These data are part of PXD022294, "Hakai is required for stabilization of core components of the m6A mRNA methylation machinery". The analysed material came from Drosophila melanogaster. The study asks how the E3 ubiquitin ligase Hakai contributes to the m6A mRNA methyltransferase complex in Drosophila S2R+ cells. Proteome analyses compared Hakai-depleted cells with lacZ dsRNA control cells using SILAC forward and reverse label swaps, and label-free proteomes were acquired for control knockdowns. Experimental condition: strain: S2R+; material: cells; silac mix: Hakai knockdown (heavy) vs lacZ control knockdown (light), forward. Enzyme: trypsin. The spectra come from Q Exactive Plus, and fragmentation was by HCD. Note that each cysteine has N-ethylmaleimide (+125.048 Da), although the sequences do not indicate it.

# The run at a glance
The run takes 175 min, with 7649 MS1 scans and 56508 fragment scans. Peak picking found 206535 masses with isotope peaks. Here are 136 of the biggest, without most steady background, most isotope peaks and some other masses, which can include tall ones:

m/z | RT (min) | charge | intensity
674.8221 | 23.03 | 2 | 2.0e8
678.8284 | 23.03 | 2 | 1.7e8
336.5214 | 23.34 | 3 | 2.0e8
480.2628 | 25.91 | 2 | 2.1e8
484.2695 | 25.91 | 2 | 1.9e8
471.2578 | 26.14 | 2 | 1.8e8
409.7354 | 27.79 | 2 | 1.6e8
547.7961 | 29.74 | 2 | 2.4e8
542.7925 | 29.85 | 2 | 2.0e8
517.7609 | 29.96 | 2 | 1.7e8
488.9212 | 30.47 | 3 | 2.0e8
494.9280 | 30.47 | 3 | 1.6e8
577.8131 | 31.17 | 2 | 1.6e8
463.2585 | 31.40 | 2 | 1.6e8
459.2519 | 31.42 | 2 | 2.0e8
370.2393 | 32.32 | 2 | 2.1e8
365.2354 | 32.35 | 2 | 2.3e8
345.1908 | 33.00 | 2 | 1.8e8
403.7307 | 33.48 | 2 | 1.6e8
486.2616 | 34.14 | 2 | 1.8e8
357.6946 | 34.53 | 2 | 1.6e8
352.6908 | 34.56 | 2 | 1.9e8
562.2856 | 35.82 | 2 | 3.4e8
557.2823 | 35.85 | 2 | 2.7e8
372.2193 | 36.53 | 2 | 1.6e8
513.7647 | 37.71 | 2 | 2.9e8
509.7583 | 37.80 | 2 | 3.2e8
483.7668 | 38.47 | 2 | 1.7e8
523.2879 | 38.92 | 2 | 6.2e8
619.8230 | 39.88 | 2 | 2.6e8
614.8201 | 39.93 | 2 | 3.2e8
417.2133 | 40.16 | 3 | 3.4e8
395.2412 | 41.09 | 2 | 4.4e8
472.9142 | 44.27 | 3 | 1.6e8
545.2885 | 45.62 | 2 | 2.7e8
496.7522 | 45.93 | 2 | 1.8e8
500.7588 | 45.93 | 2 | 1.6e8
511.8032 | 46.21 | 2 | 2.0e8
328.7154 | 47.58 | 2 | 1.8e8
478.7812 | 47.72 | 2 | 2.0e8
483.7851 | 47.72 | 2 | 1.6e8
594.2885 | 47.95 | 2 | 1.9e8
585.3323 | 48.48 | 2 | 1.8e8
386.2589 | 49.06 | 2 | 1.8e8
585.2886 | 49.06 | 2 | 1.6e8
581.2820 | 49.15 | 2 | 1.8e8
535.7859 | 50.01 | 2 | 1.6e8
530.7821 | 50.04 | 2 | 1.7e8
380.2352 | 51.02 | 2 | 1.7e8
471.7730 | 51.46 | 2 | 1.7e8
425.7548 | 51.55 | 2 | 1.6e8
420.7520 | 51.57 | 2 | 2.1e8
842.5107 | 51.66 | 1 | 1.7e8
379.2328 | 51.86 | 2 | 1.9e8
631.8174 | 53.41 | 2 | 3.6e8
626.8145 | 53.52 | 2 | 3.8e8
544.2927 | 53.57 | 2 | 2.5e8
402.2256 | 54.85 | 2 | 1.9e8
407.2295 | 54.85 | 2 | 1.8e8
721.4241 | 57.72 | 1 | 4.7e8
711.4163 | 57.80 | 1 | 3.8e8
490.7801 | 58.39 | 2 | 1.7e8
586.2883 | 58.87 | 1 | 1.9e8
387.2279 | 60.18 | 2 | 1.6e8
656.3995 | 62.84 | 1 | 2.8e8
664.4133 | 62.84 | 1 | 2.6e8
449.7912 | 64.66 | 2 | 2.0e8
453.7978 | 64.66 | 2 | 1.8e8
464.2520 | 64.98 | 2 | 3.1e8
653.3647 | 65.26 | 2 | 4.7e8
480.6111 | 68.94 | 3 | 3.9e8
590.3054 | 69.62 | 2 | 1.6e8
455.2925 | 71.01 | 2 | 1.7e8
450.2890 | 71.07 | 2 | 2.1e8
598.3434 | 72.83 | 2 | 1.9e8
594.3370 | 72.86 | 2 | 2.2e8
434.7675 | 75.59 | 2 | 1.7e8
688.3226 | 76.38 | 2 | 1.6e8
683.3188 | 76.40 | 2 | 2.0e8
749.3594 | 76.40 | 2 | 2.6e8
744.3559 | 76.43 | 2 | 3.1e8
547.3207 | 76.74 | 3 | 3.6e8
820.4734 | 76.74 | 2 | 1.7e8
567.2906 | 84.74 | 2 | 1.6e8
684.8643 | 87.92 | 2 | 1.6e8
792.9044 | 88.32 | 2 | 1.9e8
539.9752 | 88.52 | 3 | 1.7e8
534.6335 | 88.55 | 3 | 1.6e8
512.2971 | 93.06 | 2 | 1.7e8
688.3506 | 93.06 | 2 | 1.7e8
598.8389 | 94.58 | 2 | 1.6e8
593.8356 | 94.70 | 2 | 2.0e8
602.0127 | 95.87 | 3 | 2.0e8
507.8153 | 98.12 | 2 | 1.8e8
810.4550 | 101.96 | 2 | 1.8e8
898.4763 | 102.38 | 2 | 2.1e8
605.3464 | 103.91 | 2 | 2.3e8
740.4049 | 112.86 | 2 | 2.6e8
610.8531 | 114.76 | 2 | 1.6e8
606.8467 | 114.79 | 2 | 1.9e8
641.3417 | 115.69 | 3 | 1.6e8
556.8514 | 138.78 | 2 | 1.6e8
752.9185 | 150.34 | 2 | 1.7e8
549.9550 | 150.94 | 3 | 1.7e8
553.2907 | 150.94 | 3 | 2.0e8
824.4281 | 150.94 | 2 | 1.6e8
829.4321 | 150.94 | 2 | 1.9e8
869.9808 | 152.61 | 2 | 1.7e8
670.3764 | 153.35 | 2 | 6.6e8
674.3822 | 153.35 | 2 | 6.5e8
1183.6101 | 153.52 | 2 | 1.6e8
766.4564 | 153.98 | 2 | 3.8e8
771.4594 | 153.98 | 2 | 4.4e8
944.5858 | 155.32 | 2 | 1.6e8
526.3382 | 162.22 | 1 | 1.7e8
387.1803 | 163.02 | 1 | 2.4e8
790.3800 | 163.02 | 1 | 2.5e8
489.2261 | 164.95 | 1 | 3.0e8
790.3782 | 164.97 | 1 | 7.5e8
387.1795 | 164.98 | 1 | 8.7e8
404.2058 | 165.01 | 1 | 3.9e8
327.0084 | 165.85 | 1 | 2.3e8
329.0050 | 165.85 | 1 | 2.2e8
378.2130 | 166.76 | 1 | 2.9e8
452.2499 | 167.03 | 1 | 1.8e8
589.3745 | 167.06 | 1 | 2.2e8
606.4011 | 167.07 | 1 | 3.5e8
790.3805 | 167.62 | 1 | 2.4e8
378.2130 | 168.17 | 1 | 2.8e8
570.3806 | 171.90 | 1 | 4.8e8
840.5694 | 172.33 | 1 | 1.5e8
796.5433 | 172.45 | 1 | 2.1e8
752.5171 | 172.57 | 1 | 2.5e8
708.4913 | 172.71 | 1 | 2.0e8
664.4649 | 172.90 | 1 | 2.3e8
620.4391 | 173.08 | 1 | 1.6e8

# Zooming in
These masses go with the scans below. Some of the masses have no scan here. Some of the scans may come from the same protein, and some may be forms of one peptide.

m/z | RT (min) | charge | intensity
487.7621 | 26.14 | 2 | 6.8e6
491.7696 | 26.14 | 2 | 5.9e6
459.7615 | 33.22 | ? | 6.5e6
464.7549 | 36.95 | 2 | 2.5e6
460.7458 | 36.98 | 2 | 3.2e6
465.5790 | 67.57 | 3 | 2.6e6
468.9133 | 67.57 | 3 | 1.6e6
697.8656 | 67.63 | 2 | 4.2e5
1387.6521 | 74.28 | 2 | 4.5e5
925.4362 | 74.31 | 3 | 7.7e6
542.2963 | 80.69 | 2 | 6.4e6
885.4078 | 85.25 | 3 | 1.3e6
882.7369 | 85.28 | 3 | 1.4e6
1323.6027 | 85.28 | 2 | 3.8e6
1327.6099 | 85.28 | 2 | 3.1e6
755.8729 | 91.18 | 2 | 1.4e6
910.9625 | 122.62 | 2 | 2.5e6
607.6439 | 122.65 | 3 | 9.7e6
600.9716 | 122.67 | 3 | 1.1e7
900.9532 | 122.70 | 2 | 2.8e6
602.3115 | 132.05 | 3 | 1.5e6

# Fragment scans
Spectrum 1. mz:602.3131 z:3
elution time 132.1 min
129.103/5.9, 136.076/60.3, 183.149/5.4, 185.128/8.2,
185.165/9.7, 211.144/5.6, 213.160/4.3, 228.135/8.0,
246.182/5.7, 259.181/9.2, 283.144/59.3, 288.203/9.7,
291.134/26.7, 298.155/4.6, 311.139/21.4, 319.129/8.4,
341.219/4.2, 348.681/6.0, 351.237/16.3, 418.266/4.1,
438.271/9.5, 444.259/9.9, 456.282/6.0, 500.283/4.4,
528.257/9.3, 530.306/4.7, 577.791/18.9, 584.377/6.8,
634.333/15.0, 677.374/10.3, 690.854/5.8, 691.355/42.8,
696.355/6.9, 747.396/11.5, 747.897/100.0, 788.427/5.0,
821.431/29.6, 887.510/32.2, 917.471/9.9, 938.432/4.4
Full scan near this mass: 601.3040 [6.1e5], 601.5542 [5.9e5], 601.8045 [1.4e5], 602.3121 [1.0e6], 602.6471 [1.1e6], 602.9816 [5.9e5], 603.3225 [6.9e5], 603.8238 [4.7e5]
Peptide: YFLNLVLMDTEDR[+10.0083]R[+10.0083] - confident, 99%
From: Vacuolar protein sorting-associated protein 26 (Vps26, Q9W552)
Interpreted peaks: Y immonium (136.08) | y1 (185.13) | internal-LV-CO (185.17) | internal-LV (213.16) | internal-LN (228.14) | a2 (283.14) | y4 2+ (298.16) | b2 (311.14) | internal-LNL (341.22) | y5 2+ (348.68) | y2 (351.24) | y8 2+ (528.26) | y9 2+ (577.79) | y10 2+ (634.33) | y11 2+ (691.36) | y5 (696.36) | y12 2+ (747.90) | y13 2+ (821.43)

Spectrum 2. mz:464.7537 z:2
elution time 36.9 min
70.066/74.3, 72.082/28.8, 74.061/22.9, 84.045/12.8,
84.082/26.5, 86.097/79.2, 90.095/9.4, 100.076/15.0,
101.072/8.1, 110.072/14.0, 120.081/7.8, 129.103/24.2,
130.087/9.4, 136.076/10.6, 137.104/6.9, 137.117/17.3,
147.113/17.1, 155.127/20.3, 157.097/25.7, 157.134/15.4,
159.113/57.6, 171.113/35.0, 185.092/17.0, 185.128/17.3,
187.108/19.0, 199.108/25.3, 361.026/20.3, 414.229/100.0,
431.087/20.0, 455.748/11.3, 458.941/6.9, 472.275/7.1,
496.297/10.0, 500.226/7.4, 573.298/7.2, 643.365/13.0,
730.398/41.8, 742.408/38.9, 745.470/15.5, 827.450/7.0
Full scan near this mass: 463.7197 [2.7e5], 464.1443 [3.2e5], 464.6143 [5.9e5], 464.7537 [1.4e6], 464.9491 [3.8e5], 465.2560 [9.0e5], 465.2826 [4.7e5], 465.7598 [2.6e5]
Peptide: TPSFNQVK[+8.0142] - confident, 99%
From: LD10990p (CG18278, Q86NX7)
Interpreted peaks: P immonium (70.07) | V immonium (72.08) | a1 (74.06) | Q-NH3 immonium (84.05) | Q immonium (101.07) | F immonium (120.08) | y1-H2O (137.12) | y1 (155.13) | internal-PS-CO (157.10) | a2 (171.11) | internal-PS (185.09) | b2 (199.11) | y7 2+ (414.23) | precursor-H2O 2+ (455.75) | y4 (496.30) | y5 (643.37) | y6 (730.40) | y7 (827.45)

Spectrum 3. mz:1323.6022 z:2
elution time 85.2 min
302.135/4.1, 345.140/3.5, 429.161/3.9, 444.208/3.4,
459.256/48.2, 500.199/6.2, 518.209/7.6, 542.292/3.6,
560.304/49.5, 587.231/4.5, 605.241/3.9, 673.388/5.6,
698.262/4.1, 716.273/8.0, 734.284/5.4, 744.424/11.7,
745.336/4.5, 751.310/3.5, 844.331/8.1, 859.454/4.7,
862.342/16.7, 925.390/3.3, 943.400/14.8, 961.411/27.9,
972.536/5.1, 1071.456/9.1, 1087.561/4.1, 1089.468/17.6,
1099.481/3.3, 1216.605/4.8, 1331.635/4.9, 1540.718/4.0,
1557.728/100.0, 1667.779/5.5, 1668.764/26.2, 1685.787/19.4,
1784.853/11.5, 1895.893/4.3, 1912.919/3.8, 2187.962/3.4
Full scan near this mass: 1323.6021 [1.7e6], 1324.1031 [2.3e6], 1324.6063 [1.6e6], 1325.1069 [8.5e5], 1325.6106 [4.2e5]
Peptide: SETEASEQVQPEDEDLDAITPNTK - confident, 99%
From: Vacuolar protein sorting-associated protein 26 (Vps26, Q9W552)
Interpreted peaks: internal-TEA (302.14) | internal-SEQ (345.14) | b4-H2O (429.16) | internal-SEQV (444.21) | y4 (459.26) | b5-H2O (500.20) | b5 (518.21) | y5-H2O (542.29) | y5 (560.30) | b6-H2O (587.23) | b6 (605.24) | y6 (673.39) | b7-H2O (716.27) | b7 (734.28) | y7 (744.42) | b8-H2O (844.33) | y8 (859.45) | b8 (862.34) | b9-H2O (943.40) | b9 (961.41) | y9 (972.54) | b10-H2O (1071.46) | y10 (1087.56) | b10 (1089.47) | y11 (1216.61) | y12 (1331.64) | y14 (1557.73) | y15-H2O (1667.78) | y15-NH3 (1668.76) | y15 (1685.79) | y16 (1784.85) | y17-NH3 (1895.89) | y17 (1912.92)

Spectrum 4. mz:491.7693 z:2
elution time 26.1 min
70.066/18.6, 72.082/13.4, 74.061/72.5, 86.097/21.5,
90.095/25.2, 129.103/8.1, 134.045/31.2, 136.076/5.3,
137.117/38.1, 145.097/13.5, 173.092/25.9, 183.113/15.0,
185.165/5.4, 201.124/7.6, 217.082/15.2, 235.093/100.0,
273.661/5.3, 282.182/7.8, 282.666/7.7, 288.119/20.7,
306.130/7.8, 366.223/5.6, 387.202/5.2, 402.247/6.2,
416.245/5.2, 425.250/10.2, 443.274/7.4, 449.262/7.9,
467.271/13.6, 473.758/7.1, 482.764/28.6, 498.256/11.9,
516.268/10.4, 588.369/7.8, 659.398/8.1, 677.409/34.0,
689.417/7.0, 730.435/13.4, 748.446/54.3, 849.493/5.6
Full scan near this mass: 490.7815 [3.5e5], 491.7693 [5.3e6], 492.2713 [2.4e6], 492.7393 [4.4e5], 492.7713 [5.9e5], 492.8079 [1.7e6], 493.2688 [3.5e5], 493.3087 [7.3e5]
Peptide: K[+8.0142]TGATPLATD - confident, 99%
From: Vacuolar protein sorting-associated protein 26 (Vps26, Q9W552)
Interpreted peaks: P immonium (70.07) | T immonium (74.06) | L/I immonium (86.10) | y1 (134.05) | internal-AT-CO (145.10) | internal-AT (173.09) | y2-H2O (217.08) | y2 (235.09) | b6-H2O 2+ (273.66) | internal-PLA (282.18) | b6 2+ (282.67) | y3-H2O (288.12) | y3 (306.13) | b4 (366.22) | b9-H2O 2+ (416.25) | b9 2+ (425.25) | b5-H2O (449.26) | b5 (467.27) | precursor-H2O 2+ (482.76) | y5-H2O (498.26) | y5 (516.27) | b7-H2O (659.40) | b7 (677.41) | b8-H2O (730.44) | b8 (748.45) | b9 (849.49)

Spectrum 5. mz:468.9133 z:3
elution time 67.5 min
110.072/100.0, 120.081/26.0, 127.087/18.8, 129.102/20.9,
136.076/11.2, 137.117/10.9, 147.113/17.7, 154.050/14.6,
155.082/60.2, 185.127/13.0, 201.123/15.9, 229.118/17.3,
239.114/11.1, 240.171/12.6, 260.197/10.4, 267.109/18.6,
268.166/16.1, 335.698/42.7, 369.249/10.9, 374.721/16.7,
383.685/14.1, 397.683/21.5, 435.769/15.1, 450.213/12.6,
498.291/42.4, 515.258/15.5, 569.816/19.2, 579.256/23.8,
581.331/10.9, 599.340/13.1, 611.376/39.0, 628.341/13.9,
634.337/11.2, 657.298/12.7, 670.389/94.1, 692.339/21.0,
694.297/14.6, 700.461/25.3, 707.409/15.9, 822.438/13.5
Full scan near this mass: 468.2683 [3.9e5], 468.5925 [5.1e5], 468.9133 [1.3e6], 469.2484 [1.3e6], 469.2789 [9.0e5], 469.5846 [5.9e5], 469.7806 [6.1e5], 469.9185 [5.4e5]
Peptide: HEGVFSHIEALR[+10.0083] - confident, 99%
From: LD10990p (CG18278, Q86NX7)
Interpreted peaks: H immonium (110.07) | F immonium (120.08) | y1 (185.13) | a2 (239.11) | b2 (267.11) | y3 (369.25) | y6 2+ (374.72) | b7 2+ (397.68) | y4 (498.29) | y10 2+ (569.82) | y5 (611.38) | y11 2+ (634.34) | b6 (657.30)

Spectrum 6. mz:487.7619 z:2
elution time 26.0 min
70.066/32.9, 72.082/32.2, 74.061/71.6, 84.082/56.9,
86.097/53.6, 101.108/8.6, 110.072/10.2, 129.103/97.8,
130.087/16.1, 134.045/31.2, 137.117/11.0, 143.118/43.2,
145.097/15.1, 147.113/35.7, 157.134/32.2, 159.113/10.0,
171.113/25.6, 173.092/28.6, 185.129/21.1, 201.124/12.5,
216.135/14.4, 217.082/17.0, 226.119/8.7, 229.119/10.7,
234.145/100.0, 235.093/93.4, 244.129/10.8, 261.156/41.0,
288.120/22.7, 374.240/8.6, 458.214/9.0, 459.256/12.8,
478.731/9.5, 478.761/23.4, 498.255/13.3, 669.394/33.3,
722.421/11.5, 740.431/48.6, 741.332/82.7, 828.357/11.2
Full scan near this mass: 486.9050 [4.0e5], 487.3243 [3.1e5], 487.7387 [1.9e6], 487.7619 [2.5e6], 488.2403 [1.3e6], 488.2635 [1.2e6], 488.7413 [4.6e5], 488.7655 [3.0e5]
Relative to scan 4, the neutral mass is about 8.01 Da lighter. The peaks in common include scan 4's y1 and y2. Moved by the same mass: that scan's b5 to 459.26, b7 to 669.39, b8 to 740.43.
Peptide: KTGATPLATD - fairly confident, 90%
From: Vacuolar protein sorting-associated protein 26 (Vps26, Q9W552)
Interpreted peaks: P immonium (70.07) | T immonium (74.06) | K-NH3 immonium (84.08) | L/I immonium (86.10) | a1 (101.11) | y1 (134.05) | y2-H2O (217.08) | y2 (235.09) | y3-H2O (288.12) | b5 (459.26) | precursor-H2O 2+ (478.76) | y5-H2O (498.26) | b7 (669.39) | b8-H2O (722.42) | b8 (740.43)

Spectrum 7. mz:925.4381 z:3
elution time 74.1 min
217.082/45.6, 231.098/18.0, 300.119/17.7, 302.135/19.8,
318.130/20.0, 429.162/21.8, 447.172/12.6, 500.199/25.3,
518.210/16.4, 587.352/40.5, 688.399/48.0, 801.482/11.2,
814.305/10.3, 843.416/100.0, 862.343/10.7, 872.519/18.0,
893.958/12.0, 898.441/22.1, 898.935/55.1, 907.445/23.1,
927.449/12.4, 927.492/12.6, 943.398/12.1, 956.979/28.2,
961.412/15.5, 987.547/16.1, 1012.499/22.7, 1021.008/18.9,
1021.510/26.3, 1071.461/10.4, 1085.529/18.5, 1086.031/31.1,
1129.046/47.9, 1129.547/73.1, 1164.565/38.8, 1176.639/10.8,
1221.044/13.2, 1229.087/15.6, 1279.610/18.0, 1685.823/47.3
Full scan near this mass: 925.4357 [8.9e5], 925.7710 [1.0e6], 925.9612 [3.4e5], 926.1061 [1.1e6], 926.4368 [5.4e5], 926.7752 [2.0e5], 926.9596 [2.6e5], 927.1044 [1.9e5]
Compared with scan 3, this peptide measures about 128.10 Da heavier. Shared peaks include that scan's b5, b8 and b9. Moved by the same mass: that scan's y4 to 587.35 (y5 here), y5 to 688.40 (y6 here), y6 to 801.48 (y7 here), y7 to 872.52 (y8 here), y8 to 987.55 (y9 here).
Peptide: SETEASEQVQPEDEDLDAITPNTKK - confident, 99%
From: Vacuolar protein sorting-associated protein 26 (Vps26, Q9W552)
Interpreted peaks: b2 (217.08) | internal-ET (231.10) | b3-H2O (300.12) | internal-TEA (302.14) | b3 (318.13) | b4-H2O (429.16) | b4 (447.17) | b5-H2O (500.20) | b5 (518.21) | y5 (587.35) | y6 (688.40) | y7 (801.48) | y15 2+ (843.42) | b8 (862.34) | y8 (872.52) | y16-H2O 2+ (898.44) | y16-NH3 2+ (898.94) | y16 2+ (907.45) | b9-H2O (943.40) | y17 2+ (956.98) | b9 (961.41) | y9 (987.55) | y18-NH3 2+ (1012.50) | y18 2+ (1021.01) | y18 2+ M+1 (1021.51) | b10-H2O (1071.46) | y19 2+ (1085.53) | y19 2+ M+1 (1086.03) | y20 2+ (1129.05) | y20 2+ M+1 (1129.55) | y21 2+ (1164.57) | y22 2+ (1229.09) | y23 2+ (1279.61) | y15 (1685.82)

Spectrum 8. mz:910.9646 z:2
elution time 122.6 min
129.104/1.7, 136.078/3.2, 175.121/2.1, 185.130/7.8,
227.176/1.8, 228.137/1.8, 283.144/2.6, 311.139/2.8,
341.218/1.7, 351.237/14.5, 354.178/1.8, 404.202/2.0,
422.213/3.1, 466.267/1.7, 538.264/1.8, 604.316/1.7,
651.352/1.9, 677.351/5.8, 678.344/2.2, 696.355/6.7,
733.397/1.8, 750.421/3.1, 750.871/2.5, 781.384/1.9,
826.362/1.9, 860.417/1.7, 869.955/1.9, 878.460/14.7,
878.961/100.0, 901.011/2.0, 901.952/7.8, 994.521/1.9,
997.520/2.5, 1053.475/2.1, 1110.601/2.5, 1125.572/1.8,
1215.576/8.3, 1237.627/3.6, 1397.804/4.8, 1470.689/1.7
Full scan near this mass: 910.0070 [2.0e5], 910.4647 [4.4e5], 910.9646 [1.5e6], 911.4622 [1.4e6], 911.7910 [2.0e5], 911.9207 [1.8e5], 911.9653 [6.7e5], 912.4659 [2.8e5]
Relative to scan 1, the neutral mass is about 16.00 Da heavier. Recurring here: scan 1's b2, y1, y2 and y5.
Peptide: YFLNLVLM[+15.9949]DTEDR[+10.0083]R[+10.0083] - confident, 99%
From: Vacuolar protein sorting-associated protein 26 (Vps26, Q9W552)
Interpreted peaks: Y immonium (136.08) | y1 (185.13) | a2 (283.14) | b2 (311.14) | internal-LNL (341.22) | y2 (351.24) | y3 (466.27) | b4 (538.26) | b5 (651.35) | y5-H2O (678.34) | y5 (696.36) | b6-NH3 (733.40) | b6 (750.42) | precursor-CH4SO 2+ (878.96) | precursor-H2O 2+ (901.95) | b9 (1125.57) | b12 (1470.69)

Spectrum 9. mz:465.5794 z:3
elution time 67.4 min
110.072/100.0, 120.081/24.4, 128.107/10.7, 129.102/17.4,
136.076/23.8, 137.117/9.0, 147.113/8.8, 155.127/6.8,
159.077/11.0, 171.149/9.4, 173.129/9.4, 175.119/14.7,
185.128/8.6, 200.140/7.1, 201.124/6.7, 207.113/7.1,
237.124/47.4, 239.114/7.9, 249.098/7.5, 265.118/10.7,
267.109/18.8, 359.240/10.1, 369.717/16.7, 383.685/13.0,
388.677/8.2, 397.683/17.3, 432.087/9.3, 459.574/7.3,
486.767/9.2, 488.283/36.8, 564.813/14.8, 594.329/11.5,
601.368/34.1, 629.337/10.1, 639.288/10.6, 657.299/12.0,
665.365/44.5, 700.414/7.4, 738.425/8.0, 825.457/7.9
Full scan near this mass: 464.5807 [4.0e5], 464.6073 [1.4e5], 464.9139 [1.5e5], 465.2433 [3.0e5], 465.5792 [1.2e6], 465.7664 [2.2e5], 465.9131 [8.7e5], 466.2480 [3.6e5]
Compared with scan 5, the neutral mass is about 10.00 Da lighter. The peaks in common include scan 5's b2, b6 and b7 2+. Shifted by that mass, divided by the ion's charge: that scan's y3 to 359.24, y4 to 488.28, y5 to 601.37, y6 2+ to 369.72, y10 2+ to 564.81.
Peptide: HEGVFSHIEALR - confident, 99%
From: LD10990p (CG18278, Q86NX7)
Interpreted peaks: H immonium (110.07) | F immonium (120.08) | y1 (175.12) | internal-AL (185.13) | a2 (239.11) | b2-H2O (249.10) | b2 (267.11) | y3 (359.24) | y6 2+ (369.72) | b7-H2O 2+ (388.68) | b7 2+ (397.68) | precursor-H2O 3+ (459.57) | y8 2+ (486.77) | y4 (488.28) | y10 2+ (564.81) | y5 (601.37) | y11 2+ (629.34) | b6-H2O (639.29) | b6 (657.30) | y6 (738.43) | y7 (825.46)

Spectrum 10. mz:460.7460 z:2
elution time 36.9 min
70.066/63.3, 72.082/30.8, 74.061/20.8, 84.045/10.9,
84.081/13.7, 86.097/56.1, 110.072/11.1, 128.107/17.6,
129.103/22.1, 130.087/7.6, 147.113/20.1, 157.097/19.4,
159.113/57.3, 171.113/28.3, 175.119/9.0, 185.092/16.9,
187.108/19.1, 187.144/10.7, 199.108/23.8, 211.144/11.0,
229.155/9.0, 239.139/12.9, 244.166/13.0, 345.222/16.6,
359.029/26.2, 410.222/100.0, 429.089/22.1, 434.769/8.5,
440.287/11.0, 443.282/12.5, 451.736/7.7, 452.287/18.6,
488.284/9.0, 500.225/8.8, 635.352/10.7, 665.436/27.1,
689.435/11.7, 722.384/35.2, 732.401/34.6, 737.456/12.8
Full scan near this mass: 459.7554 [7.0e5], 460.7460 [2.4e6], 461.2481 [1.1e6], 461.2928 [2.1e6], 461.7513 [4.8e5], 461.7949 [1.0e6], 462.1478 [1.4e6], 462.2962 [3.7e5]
Relative to scan 2, the neutral mass is about 8.02 Da lighter. Recurring here: scan 2's b2. Shifted by that mass, divided by the ion's charge: that scan's y1 to 147.11, y4 to 488.28, y5 to 635.35, y6 to 722.38, y7 2+ to 410.22.
Peptide: TPSFNQVK - confident, 99%
From: LD10990p (CG18278, Q86NX7)
Interpreted peaks: P immonium (70.07) | V immonium (72.08) | a1 (74.06) | Q-NH3 immonium (84.05) | K-NH3 immonium (84.08) | y1-H2O (129.10) | y1-NH3 (130.09) | y1 (147.11) | internal-PS-CO (157.10) | a2 (171.11) | internal-PS (185.09) | b2 (199.11) | y2-NH3 (229.16) | y7 2+ (410.22) | precursor-H2O 2+ (451.74) | y4 (488.28) | y5 (635.35) | y6 (722.38)

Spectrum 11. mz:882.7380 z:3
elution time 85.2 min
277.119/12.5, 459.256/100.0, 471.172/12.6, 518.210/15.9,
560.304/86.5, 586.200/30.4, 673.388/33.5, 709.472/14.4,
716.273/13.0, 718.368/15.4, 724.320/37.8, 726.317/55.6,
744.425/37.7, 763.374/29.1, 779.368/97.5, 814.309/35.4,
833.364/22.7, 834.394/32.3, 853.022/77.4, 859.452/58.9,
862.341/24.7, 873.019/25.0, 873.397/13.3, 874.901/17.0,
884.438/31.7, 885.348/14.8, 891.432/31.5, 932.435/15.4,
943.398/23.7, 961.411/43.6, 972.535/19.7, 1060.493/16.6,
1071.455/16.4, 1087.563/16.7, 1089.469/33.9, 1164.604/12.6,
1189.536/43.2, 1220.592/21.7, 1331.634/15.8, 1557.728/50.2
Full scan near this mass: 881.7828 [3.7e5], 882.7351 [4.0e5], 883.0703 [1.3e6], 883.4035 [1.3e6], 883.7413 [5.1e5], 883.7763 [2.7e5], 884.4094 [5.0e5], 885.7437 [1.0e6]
Same neutral mass as scan 3, in a different charge state and at about the same time. Shared peaks include scan 3's y5, y6, y7, y8, y9, y10, y12 and y14.
Peptide: SETEASEQVQPEDEDLDAITPNTK - confident, 99%
From: Vacuolar protein sorting-associated protein 26 (Vps26, Q9W552)
Interpreted peaks: y4 (459.26) | internal-PEDE (471.17) | b5 (518.21) | y5 (560.30) | internal-PEDED (586.20) | y6 (673.39) | b7-H2O (716.27) | y7 (744.43) | y14 2+ (779.37) | y15-H2O 2+ (834.39) | y8 (859.45) | b8 (862.34) | b9-H2O (943.40) | b9 (961.41) | y9 (972.54) | b10-H2O (1071.46) | y10 (1087.56) | b10 (1089.47) | y12 (1331.63) | y14 (1557.73)

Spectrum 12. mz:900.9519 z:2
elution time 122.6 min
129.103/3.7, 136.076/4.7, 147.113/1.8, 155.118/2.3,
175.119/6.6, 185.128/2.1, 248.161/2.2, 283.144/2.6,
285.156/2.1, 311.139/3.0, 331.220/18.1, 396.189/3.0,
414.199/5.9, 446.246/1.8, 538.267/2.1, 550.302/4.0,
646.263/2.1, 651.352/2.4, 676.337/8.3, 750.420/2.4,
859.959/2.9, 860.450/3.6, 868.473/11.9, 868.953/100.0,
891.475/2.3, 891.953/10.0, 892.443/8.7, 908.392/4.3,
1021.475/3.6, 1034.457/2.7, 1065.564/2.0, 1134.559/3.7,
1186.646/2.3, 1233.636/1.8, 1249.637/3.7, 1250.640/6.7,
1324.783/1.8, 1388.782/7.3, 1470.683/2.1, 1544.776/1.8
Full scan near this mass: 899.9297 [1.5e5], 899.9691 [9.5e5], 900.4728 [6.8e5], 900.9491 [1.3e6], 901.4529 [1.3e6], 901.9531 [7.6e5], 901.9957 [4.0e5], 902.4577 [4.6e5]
Compared with scan 8, the neutral mass is about 20.03 Da lighter. Shared peaks include scan 8's b2, b4, b5, b6 and b12. Moved by the same mass: that scan's y2 to 331.22, y3 to 446.25, y5 to 676.34.
Peptide: YFLNLVLM[+15.9949]DTEDRR - confident, 99%
From: Vacuolar protein sorting-associated protein 26 (Vps26, Q9W552)
Interpreted peaks: Y immonium (136.08) | y1 (175.12) | a2 (283.14) | b2 (311.14) | y2 (331.22) | y3 (446.25) | b4 (538.27) | b5 (651.35) | y5 (676.34) | b6 (750.42) | precursor-CH4SO 2+ (868.95) | precursor-H2O 2+ (891.95) | precursor-NH3 2+ (892.44) | y8-NH3 (1034.46) | b12 (1470.68)

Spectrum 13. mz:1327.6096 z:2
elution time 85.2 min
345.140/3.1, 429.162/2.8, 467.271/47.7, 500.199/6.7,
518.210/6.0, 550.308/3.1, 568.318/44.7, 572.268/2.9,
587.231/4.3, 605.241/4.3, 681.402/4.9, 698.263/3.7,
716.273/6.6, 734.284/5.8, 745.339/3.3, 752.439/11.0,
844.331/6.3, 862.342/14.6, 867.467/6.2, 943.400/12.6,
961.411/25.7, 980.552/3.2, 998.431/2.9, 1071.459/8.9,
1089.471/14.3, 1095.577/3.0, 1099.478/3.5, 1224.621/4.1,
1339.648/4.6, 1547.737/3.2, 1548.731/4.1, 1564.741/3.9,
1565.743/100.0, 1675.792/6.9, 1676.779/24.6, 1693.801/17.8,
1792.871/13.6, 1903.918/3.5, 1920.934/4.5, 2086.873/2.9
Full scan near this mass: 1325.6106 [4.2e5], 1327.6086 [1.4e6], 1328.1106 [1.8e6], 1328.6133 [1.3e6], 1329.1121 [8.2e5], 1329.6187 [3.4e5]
Against scan 11, the neutral mass is about 8.01 Da heavier. Shared peaks include scan 11's b5, b8, b9 and b10. Shifted by that mass: that scan's y4 to 467.27, y5 to 568.32, y6 to 681.40, y7 to 752.44, y8 to 867.47.
Peptide: SETEASEQVQPEDEDLDAITPNTK[+8.0142] - confident, 99%
From: Vacuolar protein sorting-associated protein 26 (Vps26, Q9W552)
Interpreted peaks: internal-SEQ (345.14) | b4-H2O (429.16) | y4 (467.27) | b5-H2O (500.20) | b5 (518.21) | y5-H2O (550.31) | y5 (568.32) | b6-H2O (587.23) | b6 (605.24) | y6 (681.40) | b7-H2O (716.27) | b7 (734.28) | y7 (752.44) | b8-H2O (844.33) | b8 (862.34) | y8 (867.47) | b9-H2O (943.40) | b9 (961.41) | y9 (980.55) | b10-H2O (1071.46) | b10 (1089.47) | y10 (1095.58) | y11 (1224.62) | y12 (1339.65) | y14-H2O (1547.74) | y14-H2O M+1 (1548.73) | y14 (1565.74) | y15-H2O (1675.79) | y15-NH3 (1676.78) | y15 (1693.80) | y16 (1792.87) | y17-NH3 (1903.92) | y17 (1920.93)

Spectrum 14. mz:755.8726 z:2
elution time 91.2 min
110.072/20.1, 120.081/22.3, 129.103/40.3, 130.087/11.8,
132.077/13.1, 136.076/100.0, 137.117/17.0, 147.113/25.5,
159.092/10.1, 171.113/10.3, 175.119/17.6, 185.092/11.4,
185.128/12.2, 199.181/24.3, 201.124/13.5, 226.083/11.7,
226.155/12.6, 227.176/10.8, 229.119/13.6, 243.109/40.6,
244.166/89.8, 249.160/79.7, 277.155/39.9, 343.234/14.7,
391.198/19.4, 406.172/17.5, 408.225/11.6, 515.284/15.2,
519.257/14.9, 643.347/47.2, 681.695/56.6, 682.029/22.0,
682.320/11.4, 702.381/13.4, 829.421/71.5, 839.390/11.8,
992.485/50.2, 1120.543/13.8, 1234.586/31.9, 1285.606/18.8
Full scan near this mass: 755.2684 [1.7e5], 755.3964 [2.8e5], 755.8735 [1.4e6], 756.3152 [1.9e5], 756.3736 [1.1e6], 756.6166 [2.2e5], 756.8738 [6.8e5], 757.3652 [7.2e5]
Peptide: YLNQYWGAGDVPK - confident, 99%
From: LD10990p (CG18278, Q86NX7)
Interpreted peaks: y1-H2O (129.10) | y1-NH3 (130.09) | Y immonium (136.08) | y1 (147.11) | W immonium (159.09) | y2-H2O (226.16) | internal-NQ (243.11) | y2 (244.17) | a2 (249.16) | b2 (277.16) | y3 (343.23) | b3 (391.20) | internal-NQY (406.17) | y5 (515.28) | b4 (519.26) | y7 (643.35) | b5 (682.32) | y8 (829.42) | y9 (992.49) | y10 (1120.54) | y11 (1234.59)

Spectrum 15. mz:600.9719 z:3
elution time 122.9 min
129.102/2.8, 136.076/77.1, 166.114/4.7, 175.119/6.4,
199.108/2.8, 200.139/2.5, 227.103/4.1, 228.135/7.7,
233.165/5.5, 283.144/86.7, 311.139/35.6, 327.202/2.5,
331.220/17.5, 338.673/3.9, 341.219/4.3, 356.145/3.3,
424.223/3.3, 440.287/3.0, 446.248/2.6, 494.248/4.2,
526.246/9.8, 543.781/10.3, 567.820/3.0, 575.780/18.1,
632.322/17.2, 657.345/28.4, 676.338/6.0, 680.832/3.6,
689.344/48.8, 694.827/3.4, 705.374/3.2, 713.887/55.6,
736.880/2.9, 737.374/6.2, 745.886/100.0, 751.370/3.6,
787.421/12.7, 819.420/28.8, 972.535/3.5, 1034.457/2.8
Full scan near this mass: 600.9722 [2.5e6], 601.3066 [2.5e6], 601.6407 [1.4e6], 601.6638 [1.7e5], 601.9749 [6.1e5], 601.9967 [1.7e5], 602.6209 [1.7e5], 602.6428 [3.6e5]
The same neutral mass as scan 12, at another charge and at about the same time. The peaks in common include that scan's b2, y1, y2, y3 and y5.
Peptide: YFLNLVLM[+15.9949]DTEDRR - confident, 99%
From: Vacuolar protein sorting-associated protein 26 (Vps26, Q9W552)
Interpreted peaks: Y immonium (136.08) | y2 2+ (166.11) | y1 (175.12) | internal-LN-CO (200.14) | internal-LN (228.14) | a2 (283.14) | b2 (311.14) | internal-NLV (327.20) | y2 (331.22) | y5 2+ (338.67) | internal-LNL (341.22) | b3 (424.22) | internal-LNLV (440.29) | y3 (446.25) | y8-CH4SO 2+ (494.25) | y8 2+ (526.25) | y9-CH4SO 2+ (543.78) | y9 2+ (575.78) | y10 2+ (632.32) | y11-CH4SO 2+ (657.35) | y5 (676.34) | y11-NH3 2+ (680.83) | y11 2+ (689.34) | y12-CH4SO 2+ (713.89) | y12-H2O 2+ (736.88) | y12-NH3 2+ (737.37) | y12 2+ (745.89) | y13-CH4SO 2+ (787.42) | y13 2+ (819.42) | y8-NH3 (1034.46)

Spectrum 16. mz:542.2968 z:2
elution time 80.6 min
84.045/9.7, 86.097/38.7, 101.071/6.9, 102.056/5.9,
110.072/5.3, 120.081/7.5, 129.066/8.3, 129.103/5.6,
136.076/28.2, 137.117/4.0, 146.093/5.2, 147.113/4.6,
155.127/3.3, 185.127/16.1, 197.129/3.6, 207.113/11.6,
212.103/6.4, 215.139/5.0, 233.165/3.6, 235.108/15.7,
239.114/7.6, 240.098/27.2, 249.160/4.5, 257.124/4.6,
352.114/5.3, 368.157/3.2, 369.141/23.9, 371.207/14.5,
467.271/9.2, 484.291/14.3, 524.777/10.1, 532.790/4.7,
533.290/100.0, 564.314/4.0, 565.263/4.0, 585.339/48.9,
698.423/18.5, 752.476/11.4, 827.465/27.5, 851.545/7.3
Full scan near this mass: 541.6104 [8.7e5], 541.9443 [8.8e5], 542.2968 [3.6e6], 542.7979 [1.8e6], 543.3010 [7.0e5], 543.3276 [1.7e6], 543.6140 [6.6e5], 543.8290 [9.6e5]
Peptide: QQEITLWR[+10.0083] - confident, 99%
From: Vacuolar protein sorting-associated protein 26 (Vps26, Q9W552)
Interpreted peaks: E-H2O immonium (84.05) | L/I immonium (86.10) | a1 (101.07) | E immonium (102.06) | y1 (185.13) | internal-IT-H2O (197.13) | internal-IT (215.14) | b2-H2O (239.11) | b2-NH3 (240.10) | b2 (257.12) | b3-H2O (368.16) | b3-NH3 (369.14) | y2 (371.21) | y3 (484.29) | precursor-H2O 2+ (533.29) | y4 (585.34) | y5 (698.42) | y6 (827.47)

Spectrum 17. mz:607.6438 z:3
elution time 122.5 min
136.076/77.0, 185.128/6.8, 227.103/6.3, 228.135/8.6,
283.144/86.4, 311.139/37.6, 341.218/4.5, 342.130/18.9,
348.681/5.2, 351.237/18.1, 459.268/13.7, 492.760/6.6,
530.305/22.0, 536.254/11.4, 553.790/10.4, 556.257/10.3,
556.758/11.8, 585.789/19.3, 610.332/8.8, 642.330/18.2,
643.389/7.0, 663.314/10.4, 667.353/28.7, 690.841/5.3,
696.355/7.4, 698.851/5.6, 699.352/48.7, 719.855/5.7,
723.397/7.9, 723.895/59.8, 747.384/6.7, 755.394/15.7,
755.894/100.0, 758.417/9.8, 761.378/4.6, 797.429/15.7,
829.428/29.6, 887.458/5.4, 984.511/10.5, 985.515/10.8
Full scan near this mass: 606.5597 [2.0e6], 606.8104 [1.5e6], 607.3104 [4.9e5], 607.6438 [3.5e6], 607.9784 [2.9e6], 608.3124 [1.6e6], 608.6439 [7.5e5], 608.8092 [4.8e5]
The same neutral mass as scan 8, at another charge and at about the same time. The peaks in common include scan 8's b2, y1, y2 and y5.
Peptide: YFLNLVLM[+15.9949]DTEDR[+10.0083]R[+10.0083] - confident, 99%
From: Vacuolar protein sorting-associated protein 26 (Vps26, Q9W552)
Interpreted peaks: Y immonium (136.08) | y1 (185.13) | internal-LN (228.14) | a2 (283.14) | b2 (311.14) | internal-LNL (341.22) | y5 2+ (348.68) | y2 (351.24) | y8 2+ (536.25) | y9-CH4SO 2+ (553.79) | y9 2+ (585.79) | y10-CH4SO 2+ (610.33) | y10 2+ (642.33) | y11-CH4SO 2+ (667.35) | y11-NH3 2+ (690.84) | y5 (696.36) | y11 2+ (699.35) | y12-CH4SO 2+ (723.90) | y12-NH3 2+ (747.38) | y12 2+ (755.89) | y13-CH4SO 2+ (797.43) | y13 2+ (829.43)

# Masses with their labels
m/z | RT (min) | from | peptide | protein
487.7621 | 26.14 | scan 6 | KTGATPLATD | Vps26
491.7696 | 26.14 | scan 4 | K[+8.0142]TGATPLATD | Vps26
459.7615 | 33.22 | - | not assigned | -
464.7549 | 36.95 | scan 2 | TPSFNQVK[+8.0142] | LD10990p (Q86NX7)
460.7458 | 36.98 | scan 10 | TPSFNQVK | LD10990p (Q86NX7)
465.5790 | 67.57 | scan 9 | HEGVFSHIEALR | LD10990p (Q86NX7)
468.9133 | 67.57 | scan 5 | HEGVFSHIEALR[+10.0083] | LD10990p (Q86NX7)
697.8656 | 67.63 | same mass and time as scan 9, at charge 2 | HEGVFSHIEALR | LD10990p (Q86NX7)
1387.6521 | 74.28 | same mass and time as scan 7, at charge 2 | SETEASEQVQPEDEDLDAITPNTKK | Vps26
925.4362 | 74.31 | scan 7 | SETEASEQVQPEDEDLDAITPNTKK | Vps26
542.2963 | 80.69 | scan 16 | QQEITLWR[+10.0083] | Vps26
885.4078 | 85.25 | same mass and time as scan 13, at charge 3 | SETEASEQVQPEDEDLDAITPNTK[+8.0142] | Vps26
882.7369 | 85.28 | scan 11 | SETEASEQVQPEDEDLDAITPNTK | Vps26
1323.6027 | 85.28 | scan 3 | SETEASEQVQPEDEDLDAITPNTK | Vps26
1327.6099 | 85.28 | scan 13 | SETEASEQVQPEDEDLDAITPNTK[+8.0142] | Vps26
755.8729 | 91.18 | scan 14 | YLNQYWGAGDVPK | LD10990p (Q86NX7)
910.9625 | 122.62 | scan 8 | YFLNLVLM[+15.9949]DTEDR[+10.0083]R[+10.0083] | Vps26
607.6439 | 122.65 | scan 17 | YFLNLVLM[+15.9949]DTEDR[+10.0083]R[+10.0083] | Vps26
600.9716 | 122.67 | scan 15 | YFLNLVLM[+15.9949]DTEDRR | Vps26
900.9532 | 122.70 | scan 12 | YFLNLVLM[+15.9949]DTEDRR | Vps26
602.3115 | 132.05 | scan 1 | YFLNLVLMDTEDR[+10.0083]R[+10.0083] | Vps26

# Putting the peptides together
- Scans 1, 3, 4, 6, 7, 8, 11, 12, 13, 15, 16 and 17: 5 peptides of Vacuolar protein sorting-associated protein 26 (Vps26, Q9W552). These scans cover residues 269-282, 286-293 and 445-478 of its 478 residues.
- Scans 2, 5, 9, 10 and 14: 3 peptides of LD10990p (CG18278, Q86NX7). These scans cover residues 149-161 and 235-254 of its 515 residues.